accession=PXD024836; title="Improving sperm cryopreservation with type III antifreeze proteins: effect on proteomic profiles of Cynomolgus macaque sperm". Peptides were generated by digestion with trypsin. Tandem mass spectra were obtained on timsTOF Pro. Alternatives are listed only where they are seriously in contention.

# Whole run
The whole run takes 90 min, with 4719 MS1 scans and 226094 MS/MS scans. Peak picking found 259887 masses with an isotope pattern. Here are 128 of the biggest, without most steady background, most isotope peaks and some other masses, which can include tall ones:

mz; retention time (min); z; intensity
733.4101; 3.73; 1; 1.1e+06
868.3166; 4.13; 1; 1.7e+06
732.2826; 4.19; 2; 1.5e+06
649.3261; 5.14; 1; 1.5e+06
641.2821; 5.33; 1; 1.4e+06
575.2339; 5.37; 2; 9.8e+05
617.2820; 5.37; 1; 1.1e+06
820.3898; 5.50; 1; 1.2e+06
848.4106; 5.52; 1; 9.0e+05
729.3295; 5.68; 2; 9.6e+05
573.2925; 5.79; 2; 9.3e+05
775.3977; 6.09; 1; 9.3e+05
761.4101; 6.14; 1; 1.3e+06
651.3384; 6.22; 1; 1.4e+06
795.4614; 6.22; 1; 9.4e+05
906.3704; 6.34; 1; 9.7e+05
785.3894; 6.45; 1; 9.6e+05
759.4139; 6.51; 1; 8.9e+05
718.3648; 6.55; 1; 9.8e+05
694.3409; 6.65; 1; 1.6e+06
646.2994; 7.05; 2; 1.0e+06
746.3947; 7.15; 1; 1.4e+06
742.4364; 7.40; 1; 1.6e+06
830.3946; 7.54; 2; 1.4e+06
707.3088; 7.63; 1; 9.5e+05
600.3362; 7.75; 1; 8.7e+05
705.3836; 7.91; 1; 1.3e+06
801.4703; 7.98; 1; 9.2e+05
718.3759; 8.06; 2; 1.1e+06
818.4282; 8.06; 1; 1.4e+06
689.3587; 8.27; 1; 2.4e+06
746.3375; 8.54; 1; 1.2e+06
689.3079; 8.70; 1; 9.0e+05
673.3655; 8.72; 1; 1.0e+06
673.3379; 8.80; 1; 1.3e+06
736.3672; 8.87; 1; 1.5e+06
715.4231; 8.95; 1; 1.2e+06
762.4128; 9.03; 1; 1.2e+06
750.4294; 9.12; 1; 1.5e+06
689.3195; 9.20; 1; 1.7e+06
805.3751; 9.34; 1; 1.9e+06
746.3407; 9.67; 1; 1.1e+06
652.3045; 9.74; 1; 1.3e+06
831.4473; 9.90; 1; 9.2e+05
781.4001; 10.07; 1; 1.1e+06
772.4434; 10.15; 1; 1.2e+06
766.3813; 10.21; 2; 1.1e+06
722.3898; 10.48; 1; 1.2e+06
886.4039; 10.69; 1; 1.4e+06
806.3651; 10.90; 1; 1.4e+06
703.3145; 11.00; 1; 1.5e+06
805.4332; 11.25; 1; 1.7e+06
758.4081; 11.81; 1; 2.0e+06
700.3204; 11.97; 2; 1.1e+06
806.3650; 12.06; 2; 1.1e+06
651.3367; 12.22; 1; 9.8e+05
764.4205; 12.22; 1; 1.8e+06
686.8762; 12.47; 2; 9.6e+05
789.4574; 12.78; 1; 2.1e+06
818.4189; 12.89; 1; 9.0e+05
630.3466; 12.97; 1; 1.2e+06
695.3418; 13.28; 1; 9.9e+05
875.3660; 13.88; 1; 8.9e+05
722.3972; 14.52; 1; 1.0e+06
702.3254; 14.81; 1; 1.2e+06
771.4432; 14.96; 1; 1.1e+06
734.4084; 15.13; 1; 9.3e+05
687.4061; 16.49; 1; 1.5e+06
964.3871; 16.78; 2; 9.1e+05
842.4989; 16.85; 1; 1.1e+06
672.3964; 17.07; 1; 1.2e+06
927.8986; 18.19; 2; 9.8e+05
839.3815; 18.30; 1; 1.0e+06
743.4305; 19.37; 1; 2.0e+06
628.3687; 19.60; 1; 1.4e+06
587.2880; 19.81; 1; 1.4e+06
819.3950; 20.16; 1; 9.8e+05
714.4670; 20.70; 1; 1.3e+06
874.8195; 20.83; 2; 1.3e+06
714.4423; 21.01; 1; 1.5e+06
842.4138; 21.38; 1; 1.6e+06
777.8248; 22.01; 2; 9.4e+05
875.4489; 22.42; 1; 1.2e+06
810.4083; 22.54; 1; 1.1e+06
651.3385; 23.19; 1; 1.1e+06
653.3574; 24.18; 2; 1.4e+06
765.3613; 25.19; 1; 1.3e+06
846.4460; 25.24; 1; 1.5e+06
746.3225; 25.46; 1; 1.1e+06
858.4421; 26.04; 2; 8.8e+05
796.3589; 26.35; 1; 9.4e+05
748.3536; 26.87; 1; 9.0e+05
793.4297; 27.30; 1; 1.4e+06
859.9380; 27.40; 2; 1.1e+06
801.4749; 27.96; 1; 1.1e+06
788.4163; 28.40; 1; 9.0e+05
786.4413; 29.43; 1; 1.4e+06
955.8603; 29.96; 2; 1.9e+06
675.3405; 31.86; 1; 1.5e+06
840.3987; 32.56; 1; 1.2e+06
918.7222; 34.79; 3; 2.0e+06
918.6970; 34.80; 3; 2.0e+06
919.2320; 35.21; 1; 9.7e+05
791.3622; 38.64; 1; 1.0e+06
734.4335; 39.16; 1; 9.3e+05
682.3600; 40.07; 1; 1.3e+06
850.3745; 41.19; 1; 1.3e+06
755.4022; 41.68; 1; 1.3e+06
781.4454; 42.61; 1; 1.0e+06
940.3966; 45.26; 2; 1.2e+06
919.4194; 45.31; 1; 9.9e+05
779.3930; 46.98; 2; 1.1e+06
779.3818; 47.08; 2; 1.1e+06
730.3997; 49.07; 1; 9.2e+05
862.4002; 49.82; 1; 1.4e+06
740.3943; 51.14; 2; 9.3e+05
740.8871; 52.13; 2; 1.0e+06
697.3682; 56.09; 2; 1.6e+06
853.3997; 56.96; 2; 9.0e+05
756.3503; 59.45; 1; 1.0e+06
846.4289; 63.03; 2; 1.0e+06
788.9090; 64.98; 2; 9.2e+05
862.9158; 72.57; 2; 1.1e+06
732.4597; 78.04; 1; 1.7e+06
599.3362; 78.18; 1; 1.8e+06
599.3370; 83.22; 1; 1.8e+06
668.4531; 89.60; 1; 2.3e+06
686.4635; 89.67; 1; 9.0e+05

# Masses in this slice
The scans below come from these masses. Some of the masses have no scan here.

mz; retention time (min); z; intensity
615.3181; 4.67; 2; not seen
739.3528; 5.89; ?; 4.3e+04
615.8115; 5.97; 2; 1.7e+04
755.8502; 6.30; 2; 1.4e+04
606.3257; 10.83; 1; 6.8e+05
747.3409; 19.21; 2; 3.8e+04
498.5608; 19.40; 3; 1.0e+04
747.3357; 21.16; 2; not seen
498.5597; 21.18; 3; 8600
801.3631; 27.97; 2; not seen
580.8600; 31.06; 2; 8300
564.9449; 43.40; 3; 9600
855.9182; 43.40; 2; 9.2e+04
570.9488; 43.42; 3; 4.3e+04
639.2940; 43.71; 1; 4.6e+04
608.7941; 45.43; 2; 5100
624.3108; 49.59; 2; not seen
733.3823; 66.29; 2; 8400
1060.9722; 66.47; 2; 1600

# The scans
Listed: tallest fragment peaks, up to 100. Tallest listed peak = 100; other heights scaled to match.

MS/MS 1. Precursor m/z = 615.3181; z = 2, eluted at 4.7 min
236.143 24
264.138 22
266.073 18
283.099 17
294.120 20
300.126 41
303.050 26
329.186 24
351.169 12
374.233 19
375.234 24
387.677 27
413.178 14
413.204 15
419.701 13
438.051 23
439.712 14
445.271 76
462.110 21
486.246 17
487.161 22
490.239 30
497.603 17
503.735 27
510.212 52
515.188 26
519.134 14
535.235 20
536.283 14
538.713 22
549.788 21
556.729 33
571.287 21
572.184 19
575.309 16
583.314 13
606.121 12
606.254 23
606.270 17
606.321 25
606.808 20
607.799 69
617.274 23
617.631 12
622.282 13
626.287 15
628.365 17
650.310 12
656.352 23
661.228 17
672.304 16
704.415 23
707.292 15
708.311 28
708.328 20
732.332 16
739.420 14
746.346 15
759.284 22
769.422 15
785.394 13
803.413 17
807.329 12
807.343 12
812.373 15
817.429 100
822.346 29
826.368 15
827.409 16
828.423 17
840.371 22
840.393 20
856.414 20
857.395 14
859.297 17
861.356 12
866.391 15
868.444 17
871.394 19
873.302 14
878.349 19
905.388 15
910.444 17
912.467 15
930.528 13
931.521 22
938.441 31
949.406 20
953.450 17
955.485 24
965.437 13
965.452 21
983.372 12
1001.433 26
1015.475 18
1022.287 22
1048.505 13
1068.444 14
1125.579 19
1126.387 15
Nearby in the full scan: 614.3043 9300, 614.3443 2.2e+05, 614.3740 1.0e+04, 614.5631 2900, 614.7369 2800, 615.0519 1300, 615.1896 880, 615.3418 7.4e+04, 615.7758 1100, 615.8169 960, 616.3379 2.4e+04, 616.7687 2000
Best hit: NGQIDKEAVQK
Est. probability: 85%
Annotation: y3 (374.233); y4 (445.271); y7 (817.429); y8 (930.528); b3 (300.126); b4 (413.204); b7 (785.394); b8 (856.414); b9 (955.485); y10-NH3++ (549.788); b3-NH3 (283.099); b8-H2O++ (419.701); b9-NH3 (938.441); prec-H2O++ (606.321); prec-NH3++ (606.808)

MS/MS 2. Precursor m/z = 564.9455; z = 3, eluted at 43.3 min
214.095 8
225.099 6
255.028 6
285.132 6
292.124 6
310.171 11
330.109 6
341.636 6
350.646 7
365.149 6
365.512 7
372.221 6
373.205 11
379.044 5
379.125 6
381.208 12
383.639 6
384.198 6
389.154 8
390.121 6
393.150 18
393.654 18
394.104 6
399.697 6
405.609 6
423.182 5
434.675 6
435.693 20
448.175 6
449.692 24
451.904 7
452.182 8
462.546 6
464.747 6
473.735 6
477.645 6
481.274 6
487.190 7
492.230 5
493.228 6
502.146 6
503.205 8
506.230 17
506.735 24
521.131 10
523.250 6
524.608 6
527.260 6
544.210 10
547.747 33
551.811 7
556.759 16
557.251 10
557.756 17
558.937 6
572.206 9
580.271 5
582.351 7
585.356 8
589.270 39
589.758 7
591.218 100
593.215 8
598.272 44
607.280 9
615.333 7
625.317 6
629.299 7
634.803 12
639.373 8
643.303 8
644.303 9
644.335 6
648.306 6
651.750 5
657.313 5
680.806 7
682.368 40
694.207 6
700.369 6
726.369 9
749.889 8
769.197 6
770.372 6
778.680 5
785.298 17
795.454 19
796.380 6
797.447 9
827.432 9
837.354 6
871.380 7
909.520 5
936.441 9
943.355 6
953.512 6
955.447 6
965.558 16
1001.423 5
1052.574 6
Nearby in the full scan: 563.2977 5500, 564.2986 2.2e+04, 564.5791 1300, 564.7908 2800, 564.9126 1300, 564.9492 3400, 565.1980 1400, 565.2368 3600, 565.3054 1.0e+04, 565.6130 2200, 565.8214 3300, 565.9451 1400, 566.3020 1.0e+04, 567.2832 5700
Best hit: C(+57.02)VFS(-18.01)DHGLLTTVAYK
Est. probability: 40%
Runners-up: C(+57.02)VFSD(-18.01)HGLLTTVAYK, probability 40%
Annotation, taking the likeliest candidate: y2 (310.171); y3 (381.208); y6 (682.368); y7 (795.454); y9 (965.558); y10++ (551.811); b5 (591.218); b7 (785.298); b7++ (393.150); b8++ (449.692); b9++ (506.230); b10++ (556.759); b11++ (607.280); b3-H2O (389.154); b10-H2O++ (547.747); b11-H2O++ (598.272); prec-H2O+++ (558.937); int TTVA (373.205); b7++ isotope (393.654)

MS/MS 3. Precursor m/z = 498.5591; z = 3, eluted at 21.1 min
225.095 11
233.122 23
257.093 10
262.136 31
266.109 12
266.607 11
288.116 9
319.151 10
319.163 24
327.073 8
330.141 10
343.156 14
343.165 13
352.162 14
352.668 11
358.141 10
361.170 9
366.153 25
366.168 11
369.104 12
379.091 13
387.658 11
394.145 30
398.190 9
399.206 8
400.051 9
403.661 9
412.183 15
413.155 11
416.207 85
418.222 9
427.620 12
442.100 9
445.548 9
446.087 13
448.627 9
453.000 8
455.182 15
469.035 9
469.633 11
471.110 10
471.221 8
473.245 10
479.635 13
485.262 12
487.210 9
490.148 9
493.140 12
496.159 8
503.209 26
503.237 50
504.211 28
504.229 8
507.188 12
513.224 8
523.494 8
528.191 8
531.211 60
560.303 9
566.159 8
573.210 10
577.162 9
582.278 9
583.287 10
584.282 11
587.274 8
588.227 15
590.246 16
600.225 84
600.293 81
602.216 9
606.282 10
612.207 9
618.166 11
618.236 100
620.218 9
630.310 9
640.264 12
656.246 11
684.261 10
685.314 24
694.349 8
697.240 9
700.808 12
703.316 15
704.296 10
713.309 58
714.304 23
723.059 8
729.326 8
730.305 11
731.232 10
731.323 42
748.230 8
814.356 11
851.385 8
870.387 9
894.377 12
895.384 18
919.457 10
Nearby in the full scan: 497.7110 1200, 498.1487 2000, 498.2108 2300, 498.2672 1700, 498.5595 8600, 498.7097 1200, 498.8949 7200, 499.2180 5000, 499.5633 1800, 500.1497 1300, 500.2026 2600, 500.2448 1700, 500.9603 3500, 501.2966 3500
Best hit: C(+39.99)LHHSIYPPSGDK
Est. probability: 70%
Annotation: y2 (262.136); y3 (319.163); y5 (503.237); y6 (600.293); b2 (257.093); b3 (394.145); b4 (531.211); b4++ (266.109); b5 (618.236); b6 (731.323); b6++ (366.168); b7 (894.377); y6-H2O (582.278); y9-H2O++ (473.245); b5-H2O (600.225); b6-H2O (713.309); b8-H2O++ (487.210); a3 (366.153); a5 (590.246)

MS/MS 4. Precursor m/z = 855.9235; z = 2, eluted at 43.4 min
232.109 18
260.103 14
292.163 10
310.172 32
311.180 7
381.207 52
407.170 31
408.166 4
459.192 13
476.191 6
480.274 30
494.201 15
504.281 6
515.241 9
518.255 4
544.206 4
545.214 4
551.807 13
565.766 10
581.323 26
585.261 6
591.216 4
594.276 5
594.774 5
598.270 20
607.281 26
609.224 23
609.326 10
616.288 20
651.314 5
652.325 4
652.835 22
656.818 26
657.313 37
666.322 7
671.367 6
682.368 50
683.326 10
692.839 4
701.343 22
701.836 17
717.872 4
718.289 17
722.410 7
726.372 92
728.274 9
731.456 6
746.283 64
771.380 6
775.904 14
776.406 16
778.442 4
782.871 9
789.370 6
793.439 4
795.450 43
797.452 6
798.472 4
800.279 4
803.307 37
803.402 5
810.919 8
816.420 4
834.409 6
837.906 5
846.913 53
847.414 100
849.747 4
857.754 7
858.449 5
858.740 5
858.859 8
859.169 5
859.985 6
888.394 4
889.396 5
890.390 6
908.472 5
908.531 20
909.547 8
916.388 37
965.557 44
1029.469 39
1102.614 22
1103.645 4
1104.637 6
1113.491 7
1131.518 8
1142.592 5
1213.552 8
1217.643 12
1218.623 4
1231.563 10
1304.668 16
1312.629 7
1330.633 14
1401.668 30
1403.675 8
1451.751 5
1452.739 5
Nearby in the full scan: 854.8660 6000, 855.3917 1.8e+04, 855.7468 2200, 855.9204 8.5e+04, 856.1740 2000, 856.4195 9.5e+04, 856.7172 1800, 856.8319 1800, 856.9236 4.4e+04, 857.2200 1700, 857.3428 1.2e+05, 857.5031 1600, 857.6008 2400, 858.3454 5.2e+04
Best hit: C(+57.02)VFSDHGLLTTVAYK
Est. probability: 99%
Annotation: y2 (310.172); y3 (381.207); y4 (480.274); y5 (581.323); y6 (682.368); y7 (795.450); y8 (908.531); y9 (965.557); y10 (1102.614); y10++ (551.807); y11 (1217.643); y11++ (609.326); y12 (1304.668); y12++ (652.835); y13 (1451.751); y13++ (726.372); y14++ (775.904); b2 (260.103); b3 (407.170); b4 (494.201); b5 (609.224); b6 (746.283); b7 (803.307); b8 (916.388); b9 (1029.469); b9++ (515.241); b10++ (565.766); b11 (1231.563); b11++ (616.288); b12 (1330.633); b13 (1401.668); b13++ (701.343); b14++ (782.871); y2-H2O (292.163); b4-H2O (476.191); b5-H2O (591.216); b6-H2O (728.274); b11-H2O (1213.552); b11-H2O++ (607.281); b12-H2O (1312.629); b12-H2O++ (656.818); a2 (232.109); a6 (718.289); a8 (888.394); prec-H2O++ (846.913); prec-NH3++ (847.414); y14++ isotope (776.406)

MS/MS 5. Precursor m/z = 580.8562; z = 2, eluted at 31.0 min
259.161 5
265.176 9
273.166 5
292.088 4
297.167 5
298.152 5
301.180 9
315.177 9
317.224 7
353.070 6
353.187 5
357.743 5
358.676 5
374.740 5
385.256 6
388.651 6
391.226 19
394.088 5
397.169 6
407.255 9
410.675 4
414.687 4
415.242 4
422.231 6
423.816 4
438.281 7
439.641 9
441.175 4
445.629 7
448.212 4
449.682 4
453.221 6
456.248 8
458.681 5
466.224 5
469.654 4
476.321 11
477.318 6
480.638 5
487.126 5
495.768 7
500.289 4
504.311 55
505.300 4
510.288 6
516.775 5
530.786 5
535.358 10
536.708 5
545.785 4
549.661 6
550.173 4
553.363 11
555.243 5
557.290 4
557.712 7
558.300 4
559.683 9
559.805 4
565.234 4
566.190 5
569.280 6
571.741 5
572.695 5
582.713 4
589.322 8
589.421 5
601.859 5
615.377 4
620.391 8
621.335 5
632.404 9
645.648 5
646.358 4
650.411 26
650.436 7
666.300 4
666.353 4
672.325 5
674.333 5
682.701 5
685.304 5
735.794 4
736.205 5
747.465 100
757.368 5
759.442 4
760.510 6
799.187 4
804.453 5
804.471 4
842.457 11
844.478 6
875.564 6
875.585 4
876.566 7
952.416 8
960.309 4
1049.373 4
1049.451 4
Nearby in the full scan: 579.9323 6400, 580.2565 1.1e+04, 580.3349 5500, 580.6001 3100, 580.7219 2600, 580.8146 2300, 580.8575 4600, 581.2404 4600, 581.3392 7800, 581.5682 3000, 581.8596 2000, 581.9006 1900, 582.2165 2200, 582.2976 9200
Best hit: VWKPPPVIPK
Est. probability: 98%
Annotation: y5 (553.363); y6 (650.411); y7 (747.465); y8 (875.564); y8++ (438.281); b7 (804.471)

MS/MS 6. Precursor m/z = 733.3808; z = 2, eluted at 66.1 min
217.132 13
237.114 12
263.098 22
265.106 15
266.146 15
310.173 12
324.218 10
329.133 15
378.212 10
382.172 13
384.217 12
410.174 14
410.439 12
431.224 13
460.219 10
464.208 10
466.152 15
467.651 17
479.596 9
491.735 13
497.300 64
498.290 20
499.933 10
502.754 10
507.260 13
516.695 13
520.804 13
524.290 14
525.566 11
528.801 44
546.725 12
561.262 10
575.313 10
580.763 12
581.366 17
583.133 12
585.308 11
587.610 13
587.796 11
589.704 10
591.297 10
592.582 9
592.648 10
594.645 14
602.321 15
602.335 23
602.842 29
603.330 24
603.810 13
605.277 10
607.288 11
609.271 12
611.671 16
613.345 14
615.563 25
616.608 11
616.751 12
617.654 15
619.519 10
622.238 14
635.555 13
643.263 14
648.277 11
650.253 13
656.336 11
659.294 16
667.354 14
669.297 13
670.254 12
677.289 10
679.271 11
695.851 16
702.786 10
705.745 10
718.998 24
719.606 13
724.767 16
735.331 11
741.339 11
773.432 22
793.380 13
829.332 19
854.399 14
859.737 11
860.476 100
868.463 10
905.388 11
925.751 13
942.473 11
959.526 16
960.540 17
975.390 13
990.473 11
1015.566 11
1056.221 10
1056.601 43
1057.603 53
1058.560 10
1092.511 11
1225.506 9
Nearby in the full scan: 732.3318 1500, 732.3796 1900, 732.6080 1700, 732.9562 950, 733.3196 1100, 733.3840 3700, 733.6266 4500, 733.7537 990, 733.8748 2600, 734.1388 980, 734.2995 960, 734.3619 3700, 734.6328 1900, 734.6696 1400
Best hit: FDFPVSYLPGPVK
Est. probability: 90%
Annotation: y5 (497.300); y7 (773.432); y8 (860.476); y9 (959.526); y10 (1056.601); y10++ (528.801); y11++ (602.335); b2 (263.098); b3 (410.174); a3 (382.172); int FPVS (431.224); y11++ isotope (602.842); y10 isotope (1057.603)

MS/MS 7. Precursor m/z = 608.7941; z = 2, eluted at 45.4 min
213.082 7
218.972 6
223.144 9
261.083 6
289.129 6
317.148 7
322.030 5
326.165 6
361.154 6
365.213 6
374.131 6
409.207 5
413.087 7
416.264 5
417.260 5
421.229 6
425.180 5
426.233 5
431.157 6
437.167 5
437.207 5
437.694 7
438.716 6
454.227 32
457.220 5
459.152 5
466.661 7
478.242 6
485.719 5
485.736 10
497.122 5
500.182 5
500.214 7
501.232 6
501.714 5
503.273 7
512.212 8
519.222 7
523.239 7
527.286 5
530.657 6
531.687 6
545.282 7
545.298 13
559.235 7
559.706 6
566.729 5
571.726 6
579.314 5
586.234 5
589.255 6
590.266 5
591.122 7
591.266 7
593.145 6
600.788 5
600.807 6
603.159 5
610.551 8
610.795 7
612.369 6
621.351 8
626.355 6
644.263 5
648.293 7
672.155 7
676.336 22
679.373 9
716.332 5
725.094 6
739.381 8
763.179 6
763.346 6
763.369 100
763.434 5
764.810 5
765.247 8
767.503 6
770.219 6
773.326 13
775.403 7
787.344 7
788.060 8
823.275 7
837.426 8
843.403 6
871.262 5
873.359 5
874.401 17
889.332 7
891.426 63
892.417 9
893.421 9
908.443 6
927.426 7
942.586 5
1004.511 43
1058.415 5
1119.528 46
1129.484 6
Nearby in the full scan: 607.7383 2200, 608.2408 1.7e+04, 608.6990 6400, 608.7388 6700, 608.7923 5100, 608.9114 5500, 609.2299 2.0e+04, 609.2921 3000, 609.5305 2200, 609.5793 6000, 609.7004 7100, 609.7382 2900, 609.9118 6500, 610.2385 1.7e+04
Best hit: PDLQSMEQIR
Est. probability: 99%
Annotation: y3 (416.264); y4 (545.298); y5 (676.336); y6 (763.369); y7 (891.426); y8 (1004.511); y9 (1119.528); b2 (213.082); b3 (326.165); b4 (454.227); y4-H2O (527.286); y7-NH3 (874.401); b4-NH3 (437.207); b5-H2O (523.239); a4 (426.233)

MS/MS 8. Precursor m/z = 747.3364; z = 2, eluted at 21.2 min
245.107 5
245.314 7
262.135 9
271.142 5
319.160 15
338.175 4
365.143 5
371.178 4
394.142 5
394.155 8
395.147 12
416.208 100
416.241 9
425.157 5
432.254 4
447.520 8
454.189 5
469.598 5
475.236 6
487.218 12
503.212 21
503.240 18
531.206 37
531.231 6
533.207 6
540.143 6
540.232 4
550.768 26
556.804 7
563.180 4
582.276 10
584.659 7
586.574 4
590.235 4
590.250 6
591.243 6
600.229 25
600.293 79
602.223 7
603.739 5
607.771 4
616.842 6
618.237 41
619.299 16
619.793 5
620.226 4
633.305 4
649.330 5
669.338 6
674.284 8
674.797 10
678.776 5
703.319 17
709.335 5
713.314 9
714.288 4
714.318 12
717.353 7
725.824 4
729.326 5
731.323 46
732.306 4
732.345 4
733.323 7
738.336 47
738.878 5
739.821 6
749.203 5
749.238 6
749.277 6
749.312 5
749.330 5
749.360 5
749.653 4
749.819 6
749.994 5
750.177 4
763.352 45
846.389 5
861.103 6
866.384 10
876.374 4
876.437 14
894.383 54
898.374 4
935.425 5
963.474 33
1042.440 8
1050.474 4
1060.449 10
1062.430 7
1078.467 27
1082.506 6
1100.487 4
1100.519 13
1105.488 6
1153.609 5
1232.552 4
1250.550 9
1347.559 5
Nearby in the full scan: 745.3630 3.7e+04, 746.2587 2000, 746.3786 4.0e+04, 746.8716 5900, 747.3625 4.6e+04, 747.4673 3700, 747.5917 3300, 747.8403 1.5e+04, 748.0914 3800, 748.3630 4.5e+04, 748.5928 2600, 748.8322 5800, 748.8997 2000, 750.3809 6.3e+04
Best hit: C(+39.99)LHHSIYPPSGDK
Est. probability: 70%
Annotation: y2 (262.135); y3 (319.160); y5 (503.240); y6 (600.293); y7 (763.352); y8 (876.437); y9 (963.474); y10 (1100.519); y10++ (550.768); y11++ (619.299); b3 (394.155); b4 (531.206); b5 (618.237); b6 (731.323); b7 (894.383); b11 (1232.552); b12 (1347.559); b12++ (674.284); y2-NH3 (245.107); y6-H2O (582.276); y10-H2O (1082.506); b5-H2O (600.229); b6-H2O (713.314); b7-H2O (876.374); b8-H2O++ (487.218); b11-H2O++ (607.771); a4 (503.212); a7 (866.384); prec-H2O++ (738.336); int PPSGD (454.189); int LHHS (475.236)

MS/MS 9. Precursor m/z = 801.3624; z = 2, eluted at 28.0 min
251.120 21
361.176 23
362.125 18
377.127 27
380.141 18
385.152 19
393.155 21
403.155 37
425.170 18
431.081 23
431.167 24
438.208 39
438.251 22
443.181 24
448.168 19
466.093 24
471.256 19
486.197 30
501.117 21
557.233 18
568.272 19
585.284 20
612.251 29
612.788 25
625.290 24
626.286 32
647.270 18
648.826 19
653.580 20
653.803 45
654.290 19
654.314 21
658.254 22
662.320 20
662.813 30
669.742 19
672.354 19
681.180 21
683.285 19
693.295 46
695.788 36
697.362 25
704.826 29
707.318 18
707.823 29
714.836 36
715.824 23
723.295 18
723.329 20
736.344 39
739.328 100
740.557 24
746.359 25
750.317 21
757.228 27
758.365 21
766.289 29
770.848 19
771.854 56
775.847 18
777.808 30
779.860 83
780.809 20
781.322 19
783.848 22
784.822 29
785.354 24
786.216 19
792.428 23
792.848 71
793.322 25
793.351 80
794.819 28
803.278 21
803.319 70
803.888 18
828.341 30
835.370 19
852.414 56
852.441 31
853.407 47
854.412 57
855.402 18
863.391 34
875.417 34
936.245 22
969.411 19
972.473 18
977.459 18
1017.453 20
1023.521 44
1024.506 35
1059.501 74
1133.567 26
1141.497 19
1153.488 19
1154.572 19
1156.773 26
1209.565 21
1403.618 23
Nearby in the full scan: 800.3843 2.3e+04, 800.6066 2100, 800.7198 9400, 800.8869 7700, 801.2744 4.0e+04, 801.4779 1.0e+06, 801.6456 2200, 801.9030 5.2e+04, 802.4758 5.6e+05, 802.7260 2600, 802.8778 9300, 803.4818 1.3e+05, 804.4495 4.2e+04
Best hit: MFNGEK(+43.01)INYTEGR
Est. probability: 90%
Annotation: y3 (361.176); y5 (625.290); y6 (739.328); y7 (852.414); y8 (1023.521); y10 (1209.565); y11++ (662.320); b3 (393.155); b6 (750.317); b7 (863.391); b8 (977.459); y9-NH3++ (568.272); y11-NH3++ (653.803); a2 (251.120); prec-NH3++ (792.848); prec-NH3++ isotope (793.351)

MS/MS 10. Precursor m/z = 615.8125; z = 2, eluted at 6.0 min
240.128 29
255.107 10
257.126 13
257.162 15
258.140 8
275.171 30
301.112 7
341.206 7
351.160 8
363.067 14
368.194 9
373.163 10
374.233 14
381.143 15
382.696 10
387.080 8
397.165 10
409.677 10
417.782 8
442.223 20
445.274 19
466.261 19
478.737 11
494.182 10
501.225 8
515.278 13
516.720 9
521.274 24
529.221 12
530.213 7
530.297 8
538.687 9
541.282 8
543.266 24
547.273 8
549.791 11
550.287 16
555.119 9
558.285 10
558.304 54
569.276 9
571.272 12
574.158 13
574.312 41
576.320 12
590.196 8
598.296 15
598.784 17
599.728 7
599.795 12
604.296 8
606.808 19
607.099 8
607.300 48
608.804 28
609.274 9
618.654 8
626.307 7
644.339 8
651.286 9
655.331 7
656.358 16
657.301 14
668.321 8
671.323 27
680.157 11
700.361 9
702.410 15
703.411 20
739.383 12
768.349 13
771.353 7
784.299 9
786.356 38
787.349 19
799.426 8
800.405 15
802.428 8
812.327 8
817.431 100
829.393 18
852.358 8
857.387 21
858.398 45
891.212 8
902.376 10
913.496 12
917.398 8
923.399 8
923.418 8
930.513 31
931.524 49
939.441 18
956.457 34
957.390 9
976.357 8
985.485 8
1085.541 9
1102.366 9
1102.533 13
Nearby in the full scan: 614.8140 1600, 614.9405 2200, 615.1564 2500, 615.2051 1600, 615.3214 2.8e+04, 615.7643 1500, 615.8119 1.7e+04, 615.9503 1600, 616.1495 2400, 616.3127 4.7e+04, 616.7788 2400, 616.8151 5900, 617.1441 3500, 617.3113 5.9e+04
Compared with scan 1, the neutral mass is about 0.99 Da heavier. Shared peaks include scan 1's y3, y4, y7 and y8. Shifted by that mass: that scan's b3 to 301.112, b8 to 857.387, b9 to 956.457.
Best hit: N(+0.98)GQIDKEAVQK
Est. probability: 99%
Annotation: y2 (275.171); y3 (374.233); y4 (445.274); y5 (574.312); y6 (702.410); y7 (817.431); y8 (930.513); y10++ (558.304); b3 (301.112); b5 (529.221); b7 (786.356); b8 (857.387); b9 (956.457); b9++ (478.737); y2-NH3 (258.140); y7-H2O (799.426); y7-NH3 (800.405); y8-NH3 (913.496); y9-NH3++ (521.274); y10-NH3++ (549.791); b4-NH3 (397.165); b7-H2O (768.349); b9-NH3 (939.441); a5 (501.225); a8 (829.393); prec-H2O++ (606.808); prec-NH3++ (607.300)

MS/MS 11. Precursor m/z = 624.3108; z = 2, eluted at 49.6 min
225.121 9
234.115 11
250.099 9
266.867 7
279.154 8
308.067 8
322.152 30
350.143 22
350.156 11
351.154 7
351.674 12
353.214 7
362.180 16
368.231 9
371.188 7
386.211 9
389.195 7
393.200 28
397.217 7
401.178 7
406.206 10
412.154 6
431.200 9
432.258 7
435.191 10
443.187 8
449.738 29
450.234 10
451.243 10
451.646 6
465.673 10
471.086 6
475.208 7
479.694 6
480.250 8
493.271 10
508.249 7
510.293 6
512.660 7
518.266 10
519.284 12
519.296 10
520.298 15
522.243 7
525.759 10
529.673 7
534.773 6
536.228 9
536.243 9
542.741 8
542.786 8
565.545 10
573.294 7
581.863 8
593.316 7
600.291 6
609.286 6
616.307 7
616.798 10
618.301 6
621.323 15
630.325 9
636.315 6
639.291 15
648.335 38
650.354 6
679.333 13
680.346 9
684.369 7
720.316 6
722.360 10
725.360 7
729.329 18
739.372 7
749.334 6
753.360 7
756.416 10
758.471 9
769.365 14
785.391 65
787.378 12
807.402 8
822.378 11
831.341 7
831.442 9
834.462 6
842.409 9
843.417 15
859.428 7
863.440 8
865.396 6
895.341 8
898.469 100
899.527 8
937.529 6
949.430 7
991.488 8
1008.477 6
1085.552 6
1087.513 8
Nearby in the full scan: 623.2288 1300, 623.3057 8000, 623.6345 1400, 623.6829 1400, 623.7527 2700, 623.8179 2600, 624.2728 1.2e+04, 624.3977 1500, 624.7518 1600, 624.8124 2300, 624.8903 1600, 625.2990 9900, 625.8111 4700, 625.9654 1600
Best hit: YWLHELQMK
Est. probability: 99%
Annotation: y3 (406.206); y4 (519.296); y5 (648.335); y6 (785.391); y6++ (393.200); y7 (898.469); y7++ (449.738); y8++ (542.786); b2 (350.156); b4 (600.291); b5 (729.329); b6 (842.409); y5-H2O (630.325); b8-NH3++ (542.741); a2 (322.152); int ELQ (371.188); int LHEL (493.271); int HELQ (508.249)

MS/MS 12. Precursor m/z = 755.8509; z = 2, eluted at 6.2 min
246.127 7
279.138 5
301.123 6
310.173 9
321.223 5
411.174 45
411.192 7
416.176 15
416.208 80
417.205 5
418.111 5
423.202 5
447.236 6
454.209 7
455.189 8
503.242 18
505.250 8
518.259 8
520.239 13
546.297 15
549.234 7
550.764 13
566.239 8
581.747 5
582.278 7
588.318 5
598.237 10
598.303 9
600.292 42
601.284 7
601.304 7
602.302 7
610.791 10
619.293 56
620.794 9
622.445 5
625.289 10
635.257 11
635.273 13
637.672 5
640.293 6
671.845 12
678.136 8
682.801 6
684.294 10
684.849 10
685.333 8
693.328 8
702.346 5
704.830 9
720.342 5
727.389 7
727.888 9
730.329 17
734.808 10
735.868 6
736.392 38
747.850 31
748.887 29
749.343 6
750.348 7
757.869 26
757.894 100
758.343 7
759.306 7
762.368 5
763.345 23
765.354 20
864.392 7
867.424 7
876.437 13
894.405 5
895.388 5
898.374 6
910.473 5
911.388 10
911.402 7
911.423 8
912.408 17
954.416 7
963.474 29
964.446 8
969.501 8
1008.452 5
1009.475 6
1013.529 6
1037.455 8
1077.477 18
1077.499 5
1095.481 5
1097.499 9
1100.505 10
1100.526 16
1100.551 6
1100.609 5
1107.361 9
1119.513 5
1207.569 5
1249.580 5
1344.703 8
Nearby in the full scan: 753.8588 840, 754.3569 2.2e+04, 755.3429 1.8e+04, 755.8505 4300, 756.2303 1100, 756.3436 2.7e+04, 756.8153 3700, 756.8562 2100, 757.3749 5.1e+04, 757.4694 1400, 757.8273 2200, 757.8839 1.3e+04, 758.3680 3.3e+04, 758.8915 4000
Best hit: C(+57.02)LHHSIYPPSGDK
Est. probability: 98%
Annotation: y5 (503.242); y6 (600.292); y7 (763.345); y8 (876.437); y9 (963.474); y10 (1100.526); y10++ (550.764); y11++ (619.293); b3 (411.174); b5 (635.273); b7 (911.423); b8 (1008.452); b11 (1249.580); b11++ (625.289); b12++ (682.801); y6-H2O (582.278); y11-NH3++ (610.791); b6-H2O (730.329); a2 (246.127)

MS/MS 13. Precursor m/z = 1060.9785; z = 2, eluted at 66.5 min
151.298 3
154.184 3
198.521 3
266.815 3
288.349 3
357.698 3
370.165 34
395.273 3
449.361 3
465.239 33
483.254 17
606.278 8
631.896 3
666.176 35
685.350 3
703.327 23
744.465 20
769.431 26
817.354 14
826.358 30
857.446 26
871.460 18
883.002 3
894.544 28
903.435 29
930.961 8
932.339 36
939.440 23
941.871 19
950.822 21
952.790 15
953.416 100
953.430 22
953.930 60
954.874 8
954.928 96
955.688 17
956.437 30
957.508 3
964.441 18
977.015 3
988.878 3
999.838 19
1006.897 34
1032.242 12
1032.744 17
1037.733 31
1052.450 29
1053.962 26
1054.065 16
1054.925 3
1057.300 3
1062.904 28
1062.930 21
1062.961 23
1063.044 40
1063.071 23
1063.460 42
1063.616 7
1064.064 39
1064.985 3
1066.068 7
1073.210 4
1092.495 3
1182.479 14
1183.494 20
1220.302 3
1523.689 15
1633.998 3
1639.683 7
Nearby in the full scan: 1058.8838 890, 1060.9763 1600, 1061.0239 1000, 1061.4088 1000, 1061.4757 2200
Best hit: SQPGIDVNQMSFNPMNWR
Est. probability: 90%
Annotation: y4 (606.278); y5 (703.327); y7 (964.441); y12 (1523.689); y16++ (953.430); b4 (370.165); b5 (483.254); b9 (939.440); b5-H2O (465.239); prec-NH3++ (1052.450)

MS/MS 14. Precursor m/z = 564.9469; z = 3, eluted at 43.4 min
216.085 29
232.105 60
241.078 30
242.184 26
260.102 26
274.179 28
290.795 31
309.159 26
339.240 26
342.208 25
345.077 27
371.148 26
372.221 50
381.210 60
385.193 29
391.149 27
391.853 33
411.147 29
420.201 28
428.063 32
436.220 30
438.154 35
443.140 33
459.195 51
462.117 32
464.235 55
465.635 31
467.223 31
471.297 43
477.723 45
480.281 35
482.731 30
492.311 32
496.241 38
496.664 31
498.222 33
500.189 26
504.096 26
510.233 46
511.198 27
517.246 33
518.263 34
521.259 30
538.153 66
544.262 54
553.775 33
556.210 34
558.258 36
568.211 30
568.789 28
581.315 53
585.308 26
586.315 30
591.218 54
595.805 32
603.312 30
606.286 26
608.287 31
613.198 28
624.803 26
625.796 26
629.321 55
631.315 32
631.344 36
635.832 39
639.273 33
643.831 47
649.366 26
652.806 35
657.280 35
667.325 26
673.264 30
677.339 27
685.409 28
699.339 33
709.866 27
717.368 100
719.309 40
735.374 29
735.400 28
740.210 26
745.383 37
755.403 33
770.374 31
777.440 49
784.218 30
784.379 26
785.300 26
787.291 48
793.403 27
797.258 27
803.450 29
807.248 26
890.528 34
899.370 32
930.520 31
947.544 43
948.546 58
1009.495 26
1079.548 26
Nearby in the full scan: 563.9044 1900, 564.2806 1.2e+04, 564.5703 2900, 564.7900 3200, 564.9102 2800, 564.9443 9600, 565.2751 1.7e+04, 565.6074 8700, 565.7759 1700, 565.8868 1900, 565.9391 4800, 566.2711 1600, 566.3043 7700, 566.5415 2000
Best hit: C(+57.02)VFSDHGLLT(-18.01)TVAYK
Est. probability: 35%
Annotation: y3 (381.210); y4 (480.281); y5 (581.315); y7 (777.440); y8 (890.528); y9 (947.544); y12++ (643.831); y13++ (717.368); b2 (260.102); y9-NH3 (930.520); b5-H2O (591.218); b7-H2O (785.300); a2 (232.105)

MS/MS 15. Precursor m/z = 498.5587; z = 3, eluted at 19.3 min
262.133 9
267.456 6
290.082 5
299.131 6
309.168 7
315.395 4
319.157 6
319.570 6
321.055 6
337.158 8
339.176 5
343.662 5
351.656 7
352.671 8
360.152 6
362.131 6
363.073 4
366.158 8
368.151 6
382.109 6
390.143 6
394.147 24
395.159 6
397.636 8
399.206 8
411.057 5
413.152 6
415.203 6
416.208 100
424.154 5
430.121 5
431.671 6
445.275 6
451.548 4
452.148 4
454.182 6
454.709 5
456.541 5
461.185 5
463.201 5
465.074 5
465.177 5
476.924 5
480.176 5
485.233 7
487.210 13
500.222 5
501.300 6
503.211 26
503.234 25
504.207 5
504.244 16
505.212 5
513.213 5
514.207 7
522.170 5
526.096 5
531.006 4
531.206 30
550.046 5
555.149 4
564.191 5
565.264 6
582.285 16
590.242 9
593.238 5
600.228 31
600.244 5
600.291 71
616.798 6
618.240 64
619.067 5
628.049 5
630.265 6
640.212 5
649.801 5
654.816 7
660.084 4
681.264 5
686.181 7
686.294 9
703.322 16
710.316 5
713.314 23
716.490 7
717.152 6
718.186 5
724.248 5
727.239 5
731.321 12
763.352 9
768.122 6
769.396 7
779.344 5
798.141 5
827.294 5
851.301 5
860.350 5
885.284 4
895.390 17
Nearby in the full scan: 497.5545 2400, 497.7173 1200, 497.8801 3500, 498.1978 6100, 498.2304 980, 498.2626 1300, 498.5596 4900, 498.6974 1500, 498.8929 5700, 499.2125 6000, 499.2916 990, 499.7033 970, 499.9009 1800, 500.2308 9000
Relative to scan 12, this peptide measures about 17.03 Da lighter. Recurring here: scan 12's y5, y6 and y7. Moved by the same mass: scan 12's b3 to 394.147, b5 to 618.240.
Best hit: C(+39.99)LHHSIYPPSGDK
Est. probability: 70%
Annotation: y3 (319.157); y5 (503.234); y6 (600.291); y7 (763.352); b3 (394.147); b4 (531.206); b5 (618.240); b6 (731.321); y5-H2O (485.233); y6-H2O (582.285); b5-H2O (600.228); b6-H2O (713.314); b8-H2O++ (487.210); a3 (366.158); a4 (503.211); a5 (590.242); a6 (703.322)

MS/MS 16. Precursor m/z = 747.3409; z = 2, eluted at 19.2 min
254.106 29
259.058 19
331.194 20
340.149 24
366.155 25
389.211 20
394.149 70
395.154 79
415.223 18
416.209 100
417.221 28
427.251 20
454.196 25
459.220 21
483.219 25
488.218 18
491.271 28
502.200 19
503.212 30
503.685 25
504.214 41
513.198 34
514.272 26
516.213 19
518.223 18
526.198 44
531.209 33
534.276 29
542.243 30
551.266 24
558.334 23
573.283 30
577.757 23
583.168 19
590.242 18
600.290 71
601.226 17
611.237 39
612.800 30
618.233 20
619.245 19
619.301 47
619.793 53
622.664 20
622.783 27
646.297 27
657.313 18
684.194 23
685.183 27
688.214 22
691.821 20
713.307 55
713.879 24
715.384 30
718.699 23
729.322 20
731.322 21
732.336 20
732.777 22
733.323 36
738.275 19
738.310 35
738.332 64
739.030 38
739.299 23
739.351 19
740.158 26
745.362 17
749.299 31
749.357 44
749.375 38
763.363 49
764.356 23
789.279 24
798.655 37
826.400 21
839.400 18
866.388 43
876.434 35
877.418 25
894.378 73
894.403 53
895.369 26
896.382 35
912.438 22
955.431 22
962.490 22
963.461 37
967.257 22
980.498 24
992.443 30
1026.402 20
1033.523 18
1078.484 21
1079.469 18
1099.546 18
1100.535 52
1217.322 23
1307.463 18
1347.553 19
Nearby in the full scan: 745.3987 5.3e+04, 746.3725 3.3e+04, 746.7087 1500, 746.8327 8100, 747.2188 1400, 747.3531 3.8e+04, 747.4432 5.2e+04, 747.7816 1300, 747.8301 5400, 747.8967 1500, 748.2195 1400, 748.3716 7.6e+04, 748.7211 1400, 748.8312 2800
Against scan 12, this peptide measures about 17.02 Da lighter. Recurring here: that scan's y6, y7, y8, y9, y10 and y11++. Shifted by that mass: scan 12's b3 to 394.149, b7 to 894.403.
Best hit: C(+39.99)LHHSIYPPSGDK
Est. probability: 75%
Annotation: y6 (600.290); y7 (763.363); y8 (876.434); y9 (963.461); y10 (1100.535); y11++ (619.301); b3 (394.149); b4 (531.209); b5 (618.233); b6 (731.322); b7 (894.403); b12 (1347.553); y7-H2O (745.362); y10-NH3++ (542.243); b4-H2O (513.198); b6-H2O (713.307); a3 (366.155); a4 (503.212); a5 (590.242); a7 (866.388); prec-H2O++ (738.332)

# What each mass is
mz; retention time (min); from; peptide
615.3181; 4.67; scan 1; NGQIDKEAVQK
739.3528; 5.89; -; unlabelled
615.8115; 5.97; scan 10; N(+0.98)GQIDKEAVQK
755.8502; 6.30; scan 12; C(+57.02)LHHSIYPPSGDK
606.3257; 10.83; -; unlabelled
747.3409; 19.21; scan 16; C(+39.99)LHHSIYPPSGDK (uncertain)
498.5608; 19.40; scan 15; C(+39.99)LHHSIYPPSGDK (uncertain)
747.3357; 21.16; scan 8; C(+39.99)LHHSIYPPSGDK (uncertain)
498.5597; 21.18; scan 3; C(+39.99)LHHSIYPPSGDK (uncertain)
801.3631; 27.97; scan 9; MFNGEK(+43.01)INYTEGR
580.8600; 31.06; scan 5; VWKPPPVIPK
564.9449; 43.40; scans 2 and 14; C(+57.02)VFS(-18.01)DHGLLTTVAYK (only a guess)
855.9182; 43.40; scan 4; C(+57.02)VFSDHGLLTTVAYK
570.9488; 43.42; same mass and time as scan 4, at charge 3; C(+57.02)VFSDHGLLTTVAYK
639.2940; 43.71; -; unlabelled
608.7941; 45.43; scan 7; PDLQSMEQIR
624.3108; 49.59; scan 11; YWLHELQMK
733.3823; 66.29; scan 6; FDFPVSYLPGPVK
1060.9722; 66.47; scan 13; SQPGIDVNQMSFNPMNWR